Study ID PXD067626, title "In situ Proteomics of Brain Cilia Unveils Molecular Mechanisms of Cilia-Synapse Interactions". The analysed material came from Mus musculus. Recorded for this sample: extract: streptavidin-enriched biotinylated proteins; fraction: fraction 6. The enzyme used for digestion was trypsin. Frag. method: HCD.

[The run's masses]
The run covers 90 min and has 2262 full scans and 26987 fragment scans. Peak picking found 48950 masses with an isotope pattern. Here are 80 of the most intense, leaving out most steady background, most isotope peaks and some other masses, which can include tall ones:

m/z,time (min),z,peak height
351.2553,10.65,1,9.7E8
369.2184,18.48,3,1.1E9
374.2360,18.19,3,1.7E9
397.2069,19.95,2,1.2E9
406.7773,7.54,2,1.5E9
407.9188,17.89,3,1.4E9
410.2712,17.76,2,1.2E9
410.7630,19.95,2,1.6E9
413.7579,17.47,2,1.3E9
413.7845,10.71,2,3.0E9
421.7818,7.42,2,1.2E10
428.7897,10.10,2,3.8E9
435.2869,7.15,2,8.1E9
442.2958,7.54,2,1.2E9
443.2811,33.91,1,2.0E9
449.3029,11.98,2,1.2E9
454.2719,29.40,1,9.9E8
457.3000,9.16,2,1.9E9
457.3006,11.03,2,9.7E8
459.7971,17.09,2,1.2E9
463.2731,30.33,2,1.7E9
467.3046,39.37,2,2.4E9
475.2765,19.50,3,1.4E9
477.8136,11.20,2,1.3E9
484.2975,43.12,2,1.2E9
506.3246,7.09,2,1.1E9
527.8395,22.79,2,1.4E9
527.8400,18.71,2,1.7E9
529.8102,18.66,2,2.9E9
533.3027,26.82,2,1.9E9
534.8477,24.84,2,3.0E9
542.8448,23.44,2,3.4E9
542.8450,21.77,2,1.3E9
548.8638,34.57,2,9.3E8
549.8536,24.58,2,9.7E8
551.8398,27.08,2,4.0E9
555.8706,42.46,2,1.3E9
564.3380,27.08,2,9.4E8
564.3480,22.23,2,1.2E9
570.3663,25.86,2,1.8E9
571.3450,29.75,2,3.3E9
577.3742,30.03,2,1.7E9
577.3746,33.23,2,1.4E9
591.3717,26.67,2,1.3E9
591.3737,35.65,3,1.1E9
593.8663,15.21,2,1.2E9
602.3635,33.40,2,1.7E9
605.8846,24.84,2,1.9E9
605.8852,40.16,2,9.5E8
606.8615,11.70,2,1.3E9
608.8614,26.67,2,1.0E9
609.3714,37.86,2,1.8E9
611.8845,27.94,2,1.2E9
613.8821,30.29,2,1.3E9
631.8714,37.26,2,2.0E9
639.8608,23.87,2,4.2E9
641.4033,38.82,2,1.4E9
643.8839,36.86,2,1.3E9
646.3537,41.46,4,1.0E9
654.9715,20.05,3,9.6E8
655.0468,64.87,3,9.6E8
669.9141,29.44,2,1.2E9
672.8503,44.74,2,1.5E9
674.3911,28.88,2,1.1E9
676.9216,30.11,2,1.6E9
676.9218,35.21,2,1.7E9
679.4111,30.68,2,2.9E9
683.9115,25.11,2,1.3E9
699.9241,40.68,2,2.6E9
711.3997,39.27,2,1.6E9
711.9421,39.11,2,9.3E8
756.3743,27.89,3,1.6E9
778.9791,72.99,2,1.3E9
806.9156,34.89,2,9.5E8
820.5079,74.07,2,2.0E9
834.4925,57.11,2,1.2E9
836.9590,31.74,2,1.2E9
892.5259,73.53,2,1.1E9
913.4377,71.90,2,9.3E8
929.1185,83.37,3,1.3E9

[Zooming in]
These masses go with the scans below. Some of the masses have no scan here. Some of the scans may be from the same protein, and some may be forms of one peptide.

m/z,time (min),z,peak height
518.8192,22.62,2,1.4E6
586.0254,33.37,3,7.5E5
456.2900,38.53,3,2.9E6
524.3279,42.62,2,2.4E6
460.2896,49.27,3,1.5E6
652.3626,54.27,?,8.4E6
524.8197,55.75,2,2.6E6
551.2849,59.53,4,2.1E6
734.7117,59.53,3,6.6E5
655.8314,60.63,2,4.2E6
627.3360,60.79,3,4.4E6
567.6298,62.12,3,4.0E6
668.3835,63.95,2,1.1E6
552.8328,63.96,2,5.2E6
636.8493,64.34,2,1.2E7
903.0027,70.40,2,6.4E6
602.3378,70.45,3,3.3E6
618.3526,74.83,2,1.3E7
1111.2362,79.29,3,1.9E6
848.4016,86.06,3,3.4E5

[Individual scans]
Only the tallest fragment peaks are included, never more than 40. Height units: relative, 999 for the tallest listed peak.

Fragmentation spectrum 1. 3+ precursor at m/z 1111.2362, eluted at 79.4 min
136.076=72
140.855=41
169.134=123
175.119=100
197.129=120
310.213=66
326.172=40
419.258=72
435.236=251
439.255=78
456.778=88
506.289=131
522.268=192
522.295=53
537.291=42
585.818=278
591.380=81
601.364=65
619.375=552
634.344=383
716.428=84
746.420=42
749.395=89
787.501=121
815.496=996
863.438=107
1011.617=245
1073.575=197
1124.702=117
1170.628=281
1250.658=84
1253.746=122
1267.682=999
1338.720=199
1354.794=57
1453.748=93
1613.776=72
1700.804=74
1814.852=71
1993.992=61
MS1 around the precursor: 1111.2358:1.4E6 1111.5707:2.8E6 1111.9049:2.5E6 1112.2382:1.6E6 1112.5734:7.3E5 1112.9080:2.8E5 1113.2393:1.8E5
Top candidate: (+304.21)-NSLPVPVLETYNSC(+57.02)DAPPPLNNLSPYR (secure)
Protein: Actin-binding protein WASF2 (Wasf2, Q8BH43)
Interpreted peaks: 1267.682 [y11], 815.496 [b5], 619.375 [b3], 634.344 [y11++], 1170.628 [y10], 585.818 [y10++], 435.236 [y3], 1011.617 [b7], 1338.720 [y12], 1073.575 [y9], 522.268 [y4], 506.289 [b2], 169.134 [internal PV-CO], 1253.746 [b9], 787.501 [a5], 197.129 [internal PV], 1124.702 [b8], 863.438 [y7], 175.119 [y1], 1453.748 [y13], 749.395 [y6], 1250.658 [y11-NH3], 716.428 [b4], 591.380 [a3], 439.255 [internal PVLE], 1700.804 [y15], 1613.776 [y14], 136.076 [imm. Y], 419.258 [b1], 1814.852 [y16], 310.213 [internal LPV], 601.364 [b3-H2O], 1993.992 [b15], 1354.794 [b10], 537.291 [y9++]

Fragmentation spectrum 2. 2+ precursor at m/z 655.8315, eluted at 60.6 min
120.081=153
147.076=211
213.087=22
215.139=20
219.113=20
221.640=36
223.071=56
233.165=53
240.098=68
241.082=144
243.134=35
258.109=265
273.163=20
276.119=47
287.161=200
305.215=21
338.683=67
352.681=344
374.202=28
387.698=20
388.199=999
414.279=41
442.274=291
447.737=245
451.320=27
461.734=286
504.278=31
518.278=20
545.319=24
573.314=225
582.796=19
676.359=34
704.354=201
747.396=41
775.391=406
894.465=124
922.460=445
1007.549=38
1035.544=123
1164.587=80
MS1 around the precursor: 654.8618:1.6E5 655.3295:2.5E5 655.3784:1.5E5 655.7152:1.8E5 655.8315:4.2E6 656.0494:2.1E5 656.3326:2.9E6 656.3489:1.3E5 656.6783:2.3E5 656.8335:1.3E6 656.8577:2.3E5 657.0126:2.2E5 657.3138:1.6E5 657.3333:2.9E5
Top candidate: (+304.21)-HMMAFIEQ (secure)
Protein: V-type proton ATPase subunit E 1 (Atp6v1e1, P50518) (or a close relative)
Interpreted peaks: 388.199 [b4++], 922.460 [b5], 775.391 [b4], 442.274 [b1], 461.734 [b5++], 258.109 [y2-H2O], 573.314 [b2], 147.076 [y1], 704.354 [b3], 120.081 [imm. F], 894.465 [a5], 1035.544 [b6], 1164.587 [b7], 276.119 [y2], 747.396 [a4], 414.279 [a1], 1007.549 [a6], 243.134 [internal IE], 676.359 [a3], 545.319 [a2], 305.215 [cleaved tag], 518.278 [b6++], 215.139 [internal IE-CO], 219.113 [internal AF], 582.796 [b7++]

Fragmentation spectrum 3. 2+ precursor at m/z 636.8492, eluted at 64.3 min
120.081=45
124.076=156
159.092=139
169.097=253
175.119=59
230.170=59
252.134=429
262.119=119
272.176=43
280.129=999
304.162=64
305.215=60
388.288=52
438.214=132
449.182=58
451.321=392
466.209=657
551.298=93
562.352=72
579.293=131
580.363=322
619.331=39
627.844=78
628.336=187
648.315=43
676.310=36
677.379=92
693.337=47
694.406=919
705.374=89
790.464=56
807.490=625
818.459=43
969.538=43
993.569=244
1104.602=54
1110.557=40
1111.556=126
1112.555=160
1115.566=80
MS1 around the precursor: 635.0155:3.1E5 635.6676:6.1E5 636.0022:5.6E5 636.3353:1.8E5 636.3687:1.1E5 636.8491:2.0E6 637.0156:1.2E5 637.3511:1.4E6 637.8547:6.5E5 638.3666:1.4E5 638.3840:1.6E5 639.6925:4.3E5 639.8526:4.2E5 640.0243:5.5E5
Top candidate: not identified

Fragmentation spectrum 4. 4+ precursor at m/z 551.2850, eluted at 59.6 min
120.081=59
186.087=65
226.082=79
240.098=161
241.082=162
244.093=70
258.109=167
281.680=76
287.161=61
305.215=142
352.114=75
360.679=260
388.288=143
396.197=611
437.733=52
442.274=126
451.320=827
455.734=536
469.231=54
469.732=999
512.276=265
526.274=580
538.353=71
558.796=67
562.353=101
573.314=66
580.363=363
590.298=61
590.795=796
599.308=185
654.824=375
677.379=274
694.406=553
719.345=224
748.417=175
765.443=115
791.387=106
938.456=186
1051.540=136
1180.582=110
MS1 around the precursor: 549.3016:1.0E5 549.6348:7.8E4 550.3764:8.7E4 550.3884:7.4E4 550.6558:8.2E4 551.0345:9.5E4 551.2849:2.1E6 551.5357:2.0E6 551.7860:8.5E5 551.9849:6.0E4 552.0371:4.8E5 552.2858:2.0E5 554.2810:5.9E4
Top candidate: (+304.21)-HMM(+15.99)AFIEQEANEK(+304.21) (secure)
Protein: V-type proton ATPase subunit E 1 (Atp6v1e1, P50518) (or a close relative)
Interpreted peaks: 469.732 [b5++], 451.320 [y1], 590.795 [b7++], 396.197 [b4++], 526.274 [b6++], 694.406 [y3], 654.824 [b8++], 580.363 [y2], 677.379 [y3-NH3], 360.679 [b3++], 719.345 [b9++], 938.456 [b5], 748.417 [y4-NH3], 258.109 [internal EQ], 240.098 [internal EQ-H2O], 305.215 [cleaved tag], 1051.540 [b6], 442.274 [b1], 765.443 [y4], 1180.582 [b7], 791.387 [b4], 562.353 [y2-H2O], 226.082 [internal NE-H2O], 281.680 [y2-H2O++], 244.093 [internal NE], 573.314 [b2], 186.087 [internal AN], 287.161 [b2++], 120.081 [imm. F]

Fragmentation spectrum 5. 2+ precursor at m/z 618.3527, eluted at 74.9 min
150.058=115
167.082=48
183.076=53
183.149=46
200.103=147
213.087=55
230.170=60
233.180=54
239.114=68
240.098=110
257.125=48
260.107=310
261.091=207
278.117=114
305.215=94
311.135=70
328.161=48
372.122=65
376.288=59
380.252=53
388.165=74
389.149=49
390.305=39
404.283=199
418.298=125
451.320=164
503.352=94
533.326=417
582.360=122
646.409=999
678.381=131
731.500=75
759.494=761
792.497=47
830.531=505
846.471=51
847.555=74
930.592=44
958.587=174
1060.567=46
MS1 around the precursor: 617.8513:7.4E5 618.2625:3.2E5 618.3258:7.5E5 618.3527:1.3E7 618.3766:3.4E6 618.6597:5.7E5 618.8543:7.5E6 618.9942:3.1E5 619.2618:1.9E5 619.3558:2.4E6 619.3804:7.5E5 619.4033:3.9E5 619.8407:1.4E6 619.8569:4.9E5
Top candidate: (+304.21)-LDLIAQQM (secure)
Protein: V-type proton ATPase subunit E 1 (Atp6v1e1, P50518)
Interpreted peaks: 646.409 [b3], 759.494 [b4], 830.531 [b5], 533.326 [b2], 260.107 [y2-H2O], 261.091 [y2-NH3], 958.587 [b6], 200.103 [internal AQ], 418.298 [b1], 150.058 [y1], 278.117 [y2], 305.215 [cleaved tag], 731.500 [a4], 388.165 [y3-H2O], 389.149 [y3-NH3], 257.125 [internal QQ], 328.161 [internal AQQ], 930.592 [a6], 390.305 [a1]

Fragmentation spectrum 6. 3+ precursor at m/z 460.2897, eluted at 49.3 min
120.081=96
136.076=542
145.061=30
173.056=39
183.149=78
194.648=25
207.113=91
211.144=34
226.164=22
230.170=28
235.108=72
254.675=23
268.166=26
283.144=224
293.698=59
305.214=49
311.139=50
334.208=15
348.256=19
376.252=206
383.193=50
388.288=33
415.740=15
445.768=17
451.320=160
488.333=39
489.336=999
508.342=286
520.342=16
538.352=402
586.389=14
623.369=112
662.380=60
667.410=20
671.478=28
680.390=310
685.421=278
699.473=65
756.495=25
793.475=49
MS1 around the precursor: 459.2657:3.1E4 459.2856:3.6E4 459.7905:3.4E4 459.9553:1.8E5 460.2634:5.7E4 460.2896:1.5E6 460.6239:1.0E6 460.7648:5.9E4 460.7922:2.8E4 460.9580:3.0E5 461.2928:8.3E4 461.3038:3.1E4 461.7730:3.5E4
Top candidate: (+304.21)-LAPSTPGK(+304.21) (probable)
Protein: Erythrocyte membrane protein band 4.1 like 1 (Epb41l1, E9PV14)
Interpreted peaks: 489.336 [b2], 508.342 [y2], 451.320 [y1], 383.193 [internal PSTP], 793.475 [y5], 305.214 [cleaved tag], 254.675 [y2++], 226.164 [y1++], 445.768 [y6++], 586.389 [b3]

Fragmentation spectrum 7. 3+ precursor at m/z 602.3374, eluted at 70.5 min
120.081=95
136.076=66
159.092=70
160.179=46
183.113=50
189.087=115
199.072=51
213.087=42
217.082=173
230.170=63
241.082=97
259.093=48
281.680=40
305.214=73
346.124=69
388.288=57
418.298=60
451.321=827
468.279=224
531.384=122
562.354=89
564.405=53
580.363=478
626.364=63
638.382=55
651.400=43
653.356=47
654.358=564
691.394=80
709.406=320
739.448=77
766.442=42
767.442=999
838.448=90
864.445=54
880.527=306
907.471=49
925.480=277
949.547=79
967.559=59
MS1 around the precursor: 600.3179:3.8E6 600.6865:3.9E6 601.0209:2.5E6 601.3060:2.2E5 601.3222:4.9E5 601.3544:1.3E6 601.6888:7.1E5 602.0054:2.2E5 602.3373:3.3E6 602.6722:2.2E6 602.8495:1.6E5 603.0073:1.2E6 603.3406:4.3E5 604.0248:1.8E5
Top candidate: (+304.21)-YWLISEEEK(+304.21) (secure)
Protein: F-box only protein 3 (Fbxo3, Q9DC63)
Interpreted peaks: 767.442 [b3], 451.321 [y1], 654.358 [b2], 580.363 [y2], 709.406 [y3], 880.527 [b4], 925.480 [y5], 468.279 [b1], 217.082 [internal SE], 189.087 [internal SE-CO], 241.082 [internal EE-H2O], 838.448 [y4], 562.354 [y2-H2O], 691.394 [y3-H2O], 949.547 [b5-H2O], 739.448 [a3], 305.214 [cleaved tag], 159.092 [imm. W], 346.124 [internal SEE], 136.076 [imm. Y], 626.364 [a2], 967.559 [b5], 199.072 [internal SE-H2O], 907.471 [y5-H2O], 259.093 [internal EE], 281.680 [y2-H2O++]

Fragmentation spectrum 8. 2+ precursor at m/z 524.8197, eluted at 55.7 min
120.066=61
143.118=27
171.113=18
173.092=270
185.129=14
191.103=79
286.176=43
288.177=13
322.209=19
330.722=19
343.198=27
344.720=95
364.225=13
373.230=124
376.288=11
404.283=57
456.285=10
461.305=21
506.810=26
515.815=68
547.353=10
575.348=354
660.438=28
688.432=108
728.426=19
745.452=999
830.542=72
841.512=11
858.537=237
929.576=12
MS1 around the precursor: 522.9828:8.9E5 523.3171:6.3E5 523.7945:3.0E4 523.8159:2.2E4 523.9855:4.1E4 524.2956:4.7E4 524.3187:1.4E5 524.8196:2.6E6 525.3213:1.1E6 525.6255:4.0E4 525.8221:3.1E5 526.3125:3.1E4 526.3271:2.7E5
Top candidate: (+304.21)-VGNLGLAT (secure)
Protein: ATP-dependent RNA helicase DDX3X (Ddx3x, Q62167) (or a close relative)
Interpreted peaks: 745.452 [b5], 575.348 [b3], 173.092 [y2-H2O], 858.537 [b6], 688.432 [b4], 191.103 [y2], 830.542 [a6], 515.815 [precursor-H2O++], 120.066 [y1], 404.283 [b1], 286.176 [y3-H2O], 660.438 [a4], 143.118 [internal LG-CO], 343.198 [y4-H2O], 461.305 [b2], 728.426 [b5-NH3], 171.113 [internal LG], 185.129 [internal LA], 929.576 [b7], 841.512 [b6-NH3], 376.288 [a1], 547.353 [a3], 456.285 [y5-H2O]

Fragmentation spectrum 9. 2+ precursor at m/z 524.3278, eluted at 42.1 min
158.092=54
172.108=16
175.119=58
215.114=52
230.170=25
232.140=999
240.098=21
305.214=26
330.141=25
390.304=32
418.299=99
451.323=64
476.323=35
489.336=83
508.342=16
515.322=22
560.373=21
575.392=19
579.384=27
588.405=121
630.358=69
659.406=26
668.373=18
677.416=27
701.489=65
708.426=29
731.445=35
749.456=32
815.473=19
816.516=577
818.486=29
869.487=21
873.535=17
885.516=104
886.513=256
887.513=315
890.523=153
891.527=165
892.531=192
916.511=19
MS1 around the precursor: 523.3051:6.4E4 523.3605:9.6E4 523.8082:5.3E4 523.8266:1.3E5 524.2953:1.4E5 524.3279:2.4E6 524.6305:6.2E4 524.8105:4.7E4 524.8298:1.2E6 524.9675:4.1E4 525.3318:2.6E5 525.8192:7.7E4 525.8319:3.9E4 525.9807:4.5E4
Top candidate: (+304.21)-IAVLDGR (secure)
Protein: Lethal(2) giant larvae protein homolog 1 (Llgl1, Q80Y17)
Interpreted peaks: 232.140 [y2], 816.516 [b5], 588.405 [b3], 418.299 [b1], 489.336 [b2], 630.358 [y6], 701.489 [b4], 175.119 [y1], 158.092 [y1-NH3], 215.114 [y2-NH3], 390.304 [a1], 305.214 [cleaved tag], 330.141 [y3-NH3], 515.322 [precursor-H2O++], 873.535 [b6]

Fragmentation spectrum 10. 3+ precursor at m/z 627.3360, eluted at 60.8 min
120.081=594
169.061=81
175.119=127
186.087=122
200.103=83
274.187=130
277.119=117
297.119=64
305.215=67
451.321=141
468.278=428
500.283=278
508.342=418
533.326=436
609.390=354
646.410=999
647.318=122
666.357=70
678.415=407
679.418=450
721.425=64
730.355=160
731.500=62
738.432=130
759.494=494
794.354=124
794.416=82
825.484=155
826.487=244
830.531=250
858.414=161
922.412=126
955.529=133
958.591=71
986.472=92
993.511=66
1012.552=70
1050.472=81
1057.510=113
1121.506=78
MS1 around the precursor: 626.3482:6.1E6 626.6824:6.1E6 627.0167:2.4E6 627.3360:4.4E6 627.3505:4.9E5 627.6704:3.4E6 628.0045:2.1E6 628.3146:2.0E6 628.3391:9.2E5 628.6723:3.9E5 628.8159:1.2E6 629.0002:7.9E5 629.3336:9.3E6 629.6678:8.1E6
Relative to scan 5, the neutral mass is about 644.30 Da heavier. Shared peaks include scan 5's b2, b3, b4, b5 and b6. Moved by the same mass: scan 5's y1 to 794.354 (y6 here), y2 to 922.412 (y7 here).
Top candidate: (+304.21)-LDLIAQQM(+15.99)M(+15.99)PEVR (secure)
Protein: V-type proton ATPase subunit E 1 (Atp6v1e1, P50518)
Interpreted peaks: 646.410 [b3], 759.494 [b4], 533.326 [b2], 500.283 [y4], 830.531 [b5], 858.414 [y7-CH4SO], 730.355 [y6-CH4SO], 274.187 [y2], 175.119 [y1], 922.412 [y7], 794.354 [y6], 647.318 [y5], 1057.510 [y9-CH4SO], 986.472 [y8-CH4SO], 200.103 [internal AQ], 1050.472 [y8], 1121.506 [y9], 958.591 [b6], 305.215 [cleaved tag], 731.500 [a4]
Further peaks fit a co-eluting peptide: (+304.21)-YPLFEGQETGK(+304.21) (3+, m/z 626.35): 451.321 [y1], 508.342 [y2], 609.390 [y3], 678.415 [b3], 738.432 [y4], 825.484 [b4]

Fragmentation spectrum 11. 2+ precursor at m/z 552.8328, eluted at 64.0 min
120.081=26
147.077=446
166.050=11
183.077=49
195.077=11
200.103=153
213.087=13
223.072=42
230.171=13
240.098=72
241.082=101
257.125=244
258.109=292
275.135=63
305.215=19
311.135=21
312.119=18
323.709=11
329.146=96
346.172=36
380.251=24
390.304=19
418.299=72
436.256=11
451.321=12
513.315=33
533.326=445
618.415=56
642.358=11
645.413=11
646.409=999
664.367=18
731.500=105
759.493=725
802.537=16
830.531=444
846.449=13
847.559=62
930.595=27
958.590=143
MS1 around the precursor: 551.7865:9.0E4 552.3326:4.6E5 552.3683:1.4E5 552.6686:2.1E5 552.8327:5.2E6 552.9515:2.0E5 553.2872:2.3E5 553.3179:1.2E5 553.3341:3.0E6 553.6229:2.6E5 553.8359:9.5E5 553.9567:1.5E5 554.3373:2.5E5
Against scan 5, the neutral mass is about 131.04 Da lighter. The peaks in common include that scan's b1, b2, b3, b4, b5 and b6. Moved by the same mass: that scan's y2 to 147.077 (y1 here).
Top candidate: (+304.21)-LDLIAQQ (secure)
Protein: V-type proton ATPase subunit E 1 (Atp6v1e1, P50518) (or a close relative)
Interpreted peaks: 646.409 [b3], 759.493 [b4], 147.077 [y1], 533.326 [b2], 830.531 [b5], 258.109 [y2-NH3], 257.125 [y2-H2O], 200.103 [internal AQ], 958.590 [b6], 731.500 [a4], 329.146 [y3-NH3], 418.299 [b1], 275.135 [y2], 618.415 [a3], 346.172 [y3], 930.595 [a6], 390.304 [a1], 305.215 [cleaved tag], 802.537 [a5]

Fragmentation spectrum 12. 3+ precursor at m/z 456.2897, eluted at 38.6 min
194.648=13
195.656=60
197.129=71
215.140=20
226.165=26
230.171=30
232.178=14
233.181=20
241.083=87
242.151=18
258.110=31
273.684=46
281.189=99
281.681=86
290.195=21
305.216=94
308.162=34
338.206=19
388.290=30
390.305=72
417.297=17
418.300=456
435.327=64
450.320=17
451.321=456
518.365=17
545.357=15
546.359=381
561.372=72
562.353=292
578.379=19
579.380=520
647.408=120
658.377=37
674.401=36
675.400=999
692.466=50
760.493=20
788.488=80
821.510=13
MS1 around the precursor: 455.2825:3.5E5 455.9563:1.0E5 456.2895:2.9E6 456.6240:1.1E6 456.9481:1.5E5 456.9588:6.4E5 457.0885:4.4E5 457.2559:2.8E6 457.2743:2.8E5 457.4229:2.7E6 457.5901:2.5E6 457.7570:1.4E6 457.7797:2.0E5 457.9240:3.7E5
Top candidate: (+304.21)-VAAELQK(+304.21) (probable)
Protein: Pseudouridylate synthase TRUB2, mitochondrial (Trub2, Q91WG3)
Interpreted peaks: 675.400 [b4], 579.380 [y2], 451.321 [y1], 546.359 [b3], 562.353 [y2-NH3], 647.408 [a4], 305.216 [cleaved tag], 281.681 [y2-NH3++], 788.488 [b5], 561.372 [y2-H2O], 692.466 [y3], 226.165 [y1++], 290.195 [y2++], 760.493 [a5], 242.151 [internal LQ], 518.365 [a3], 821.510 [y4]

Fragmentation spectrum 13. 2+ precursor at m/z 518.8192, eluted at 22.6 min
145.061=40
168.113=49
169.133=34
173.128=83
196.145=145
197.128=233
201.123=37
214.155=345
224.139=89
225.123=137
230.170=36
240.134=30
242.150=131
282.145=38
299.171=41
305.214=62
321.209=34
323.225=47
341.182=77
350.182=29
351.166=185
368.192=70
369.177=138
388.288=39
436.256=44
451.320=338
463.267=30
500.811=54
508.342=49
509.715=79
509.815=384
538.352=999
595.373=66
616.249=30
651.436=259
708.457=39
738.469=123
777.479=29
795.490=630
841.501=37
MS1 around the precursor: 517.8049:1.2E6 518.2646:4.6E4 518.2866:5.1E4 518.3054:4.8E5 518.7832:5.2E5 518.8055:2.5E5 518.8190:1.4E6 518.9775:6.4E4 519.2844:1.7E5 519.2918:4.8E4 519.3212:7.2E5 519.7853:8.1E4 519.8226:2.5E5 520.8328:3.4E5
Top candidate: QLGSLSK(+304.21) (secure)
Protein: Actin-binding protein WASF2 (Wasf2, Q8BH43)
Interpreted peaks: 538.352 [y2], 795.490 [y5], 509.815 [precursor-H2O++], 214.155 [a2], 451.320 [y1], 651.436 [y3], 369.177 [b4-NH3], 225.123 [b2-NH3], 242.150 [b2], 738.469 [y4], 224.139 [b2-H2O], 173.128 [internal SL-CO], 368.192 [b4-H2O], 305.214 [cleaved tag], 299.171 [b3], 145.061 [internal GS], 282.145 [b3-NH3], 201.123 [internal SL], 777.479 [y5-H2O]

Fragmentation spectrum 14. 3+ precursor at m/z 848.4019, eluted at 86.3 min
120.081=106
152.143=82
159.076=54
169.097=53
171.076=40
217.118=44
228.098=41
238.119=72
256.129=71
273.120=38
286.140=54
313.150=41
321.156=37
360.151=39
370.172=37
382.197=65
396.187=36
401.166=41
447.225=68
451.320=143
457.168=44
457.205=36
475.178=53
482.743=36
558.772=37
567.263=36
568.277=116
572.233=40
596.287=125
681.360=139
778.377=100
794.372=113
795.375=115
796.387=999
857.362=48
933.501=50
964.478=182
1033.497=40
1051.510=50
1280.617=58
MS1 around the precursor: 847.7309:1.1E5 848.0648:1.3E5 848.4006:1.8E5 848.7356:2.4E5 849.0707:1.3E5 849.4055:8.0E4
Top candidate: no peptide assigned

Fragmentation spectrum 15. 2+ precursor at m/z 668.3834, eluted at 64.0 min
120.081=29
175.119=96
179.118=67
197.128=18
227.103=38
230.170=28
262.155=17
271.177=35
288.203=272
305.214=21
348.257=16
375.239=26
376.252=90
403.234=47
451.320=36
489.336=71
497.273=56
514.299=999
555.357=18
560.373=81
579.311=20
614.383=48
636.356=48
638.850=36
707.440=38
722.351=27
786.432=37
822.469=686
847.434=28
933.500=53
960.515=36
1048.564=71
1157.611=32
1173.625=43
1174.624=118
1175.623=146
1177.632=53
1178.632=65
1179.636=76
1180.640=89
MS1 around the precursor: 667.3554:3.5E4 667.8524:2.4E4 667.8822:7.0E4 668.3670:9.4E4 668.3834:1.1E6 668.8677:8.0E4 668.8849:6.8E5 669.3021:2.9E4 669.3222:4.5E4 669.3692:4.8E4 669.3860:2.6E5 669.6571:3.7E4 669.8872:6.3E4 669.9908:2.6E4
Top candidate: (+304.21)-ALAFDPELR (secure)
Protein: Lethal(2) giant larvae protein homolog 1 (Llgl1, Q80Y17)
Interpreted peaks: 514.299 [y4], 822.469 [b5], 288.203 [y2], 175.119 [y1], 376.252 [b1], 560.373 [b3], 1048.564 [b7], 489.336 [b2], 497.273 [y4-NH3], 707.440 [b4], 227.103 [internal PE], 960.515 [y8], 271.177 [y2-NH3], 120.081 [imm. F], 847.434 [y7], 305.214 [cleaved tag], 348.257 [a1]

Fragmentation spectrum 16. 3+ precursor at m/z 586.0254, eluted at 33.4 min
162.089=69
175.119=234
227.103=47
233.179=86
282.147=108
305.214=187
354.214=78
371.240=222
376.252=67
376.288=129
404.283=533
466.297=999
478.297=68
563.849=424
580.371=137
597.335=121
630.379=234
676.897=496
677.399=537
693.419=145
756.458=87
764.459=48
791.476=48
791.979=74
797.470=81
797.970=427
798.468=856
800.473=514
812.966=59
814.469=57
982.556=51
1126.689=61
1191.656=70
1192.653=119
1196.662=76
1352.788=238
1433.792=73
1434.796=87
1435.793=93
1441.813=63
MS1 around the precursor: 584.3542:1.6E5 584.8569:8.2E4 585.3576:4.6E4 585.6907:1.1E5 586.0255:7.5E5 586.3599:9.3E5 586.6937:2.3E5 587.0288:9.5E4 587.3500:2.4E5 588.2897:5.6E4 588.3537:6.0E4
Top candidate: (+304.21)-VPEPK(+304.21)PEPVR (secure)
Protein: Striated muscle-specific serine/threonine-protein kinase (Speg, Q62407)
Interpreted peaks: 677.399 [y9++ 13C], 404.283 [b1], 676.897 [y9++], 563.849 [y7++], 1352.788 [y9], 630.379 [b3], 175.119 [y1], 371.240 [y3], 305.214 [cleaved tag], 693.419 [b7++], 580.371 [b5++], 376.288 [a1], 597.335 [y5], 756.458 [internal PEPK(+304.21)], 354.214 [y3-NH3], 791.979 [b9++ 13C], 1126.689 [y7], 982.556 [internal PEPK(+304.21)PE], 791.476 [b9++]

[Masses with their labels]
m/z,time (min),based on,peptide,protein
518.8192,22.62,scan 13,QLGSLSK(+304.21),Wasf2
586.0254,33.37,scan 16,(+304.21)-VPEPK(+304.21)PEPVR,Speg
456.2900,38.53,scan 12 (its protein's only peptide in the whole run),(+304.21)-VAAELQK(+304.21),Trub2 (rests on one peptide)
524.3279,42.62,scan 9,(+304.21)-IAVLDGR,Llgl1
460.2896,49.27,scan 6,(+304.21)-LAPSTPGK(+304.21),Epb41l1
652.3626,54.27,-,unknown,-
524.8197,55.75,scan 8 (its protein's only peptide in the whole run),(+304.21)-VGNLGLAT,Ddx3x (or a close relative) (rests on one peptide)
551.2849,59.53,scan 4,(+304.21)-HMM(+15.99)AFIEQEANEK(+304.21),Atp6v1e1 (or a close relative)
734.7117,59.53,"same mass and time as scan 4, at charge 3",(+304.21)-HMM(+15.99)AFIEQEANEK(+304.21),Atp6v1e1 (or a close relative)
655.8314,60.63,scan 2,(+304.21)-HMMAFIEQ,Atp6v1e1 (or a close relative)
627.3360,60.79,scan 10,(+304.21)-LDLIAQQM(+15.99)M(+15.99)PEVR,Atp6v1e1
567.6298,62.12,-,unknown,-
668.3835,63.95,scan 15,(+304.21)-ALAFDPELR,Llgl1
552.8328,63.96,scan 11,(+304.21)-LDLIAQQ,Atp6v1e1 (or a close relative)
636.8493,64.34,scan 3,unknown,-
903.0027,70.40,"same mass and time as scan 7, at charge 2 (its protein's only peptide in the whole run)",(+304.21)-YWLISEEEK(+304.21),Fbxo3 (rests on one peptide)
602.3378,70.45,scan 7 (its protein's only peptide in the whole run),(+304.21)-YWLISEEEK(+304.21),Fbxo3 (rests on one peptide)
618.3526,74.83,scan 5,(+304.21)-LDLIAQQM,Atp6v1e1
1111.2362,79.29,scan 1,(+304.21)-NSLPVPVLETYNSC(+57.02)DAPPPLNNLSPYR,Wasf2
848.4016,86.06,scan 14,unknown,-

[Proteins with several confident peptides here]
- Scans 1 and 13: 2 peptides of Actin-binding protein WASF2 (Wasf2, Q8BH43). These scans cover residues 39-45 and 114-140 of its 497 residues.
- Scans 2, 4, 5, 10 and 11: 5 peptides of V-type proton ATPase subunit E 1 (Atp6v1e1, P50518). These scans cover residues 14-26 and 200-212 of its 226 residues. 3 of the peptides could also come from a close relative.
- Scans 9 and 15: 2 peptides of Lethal(2) giant larvae protein homolog 1 (Llgl1, Q80Y17). These scans cover residues 39-47 and 792-798 of its 1036 residues.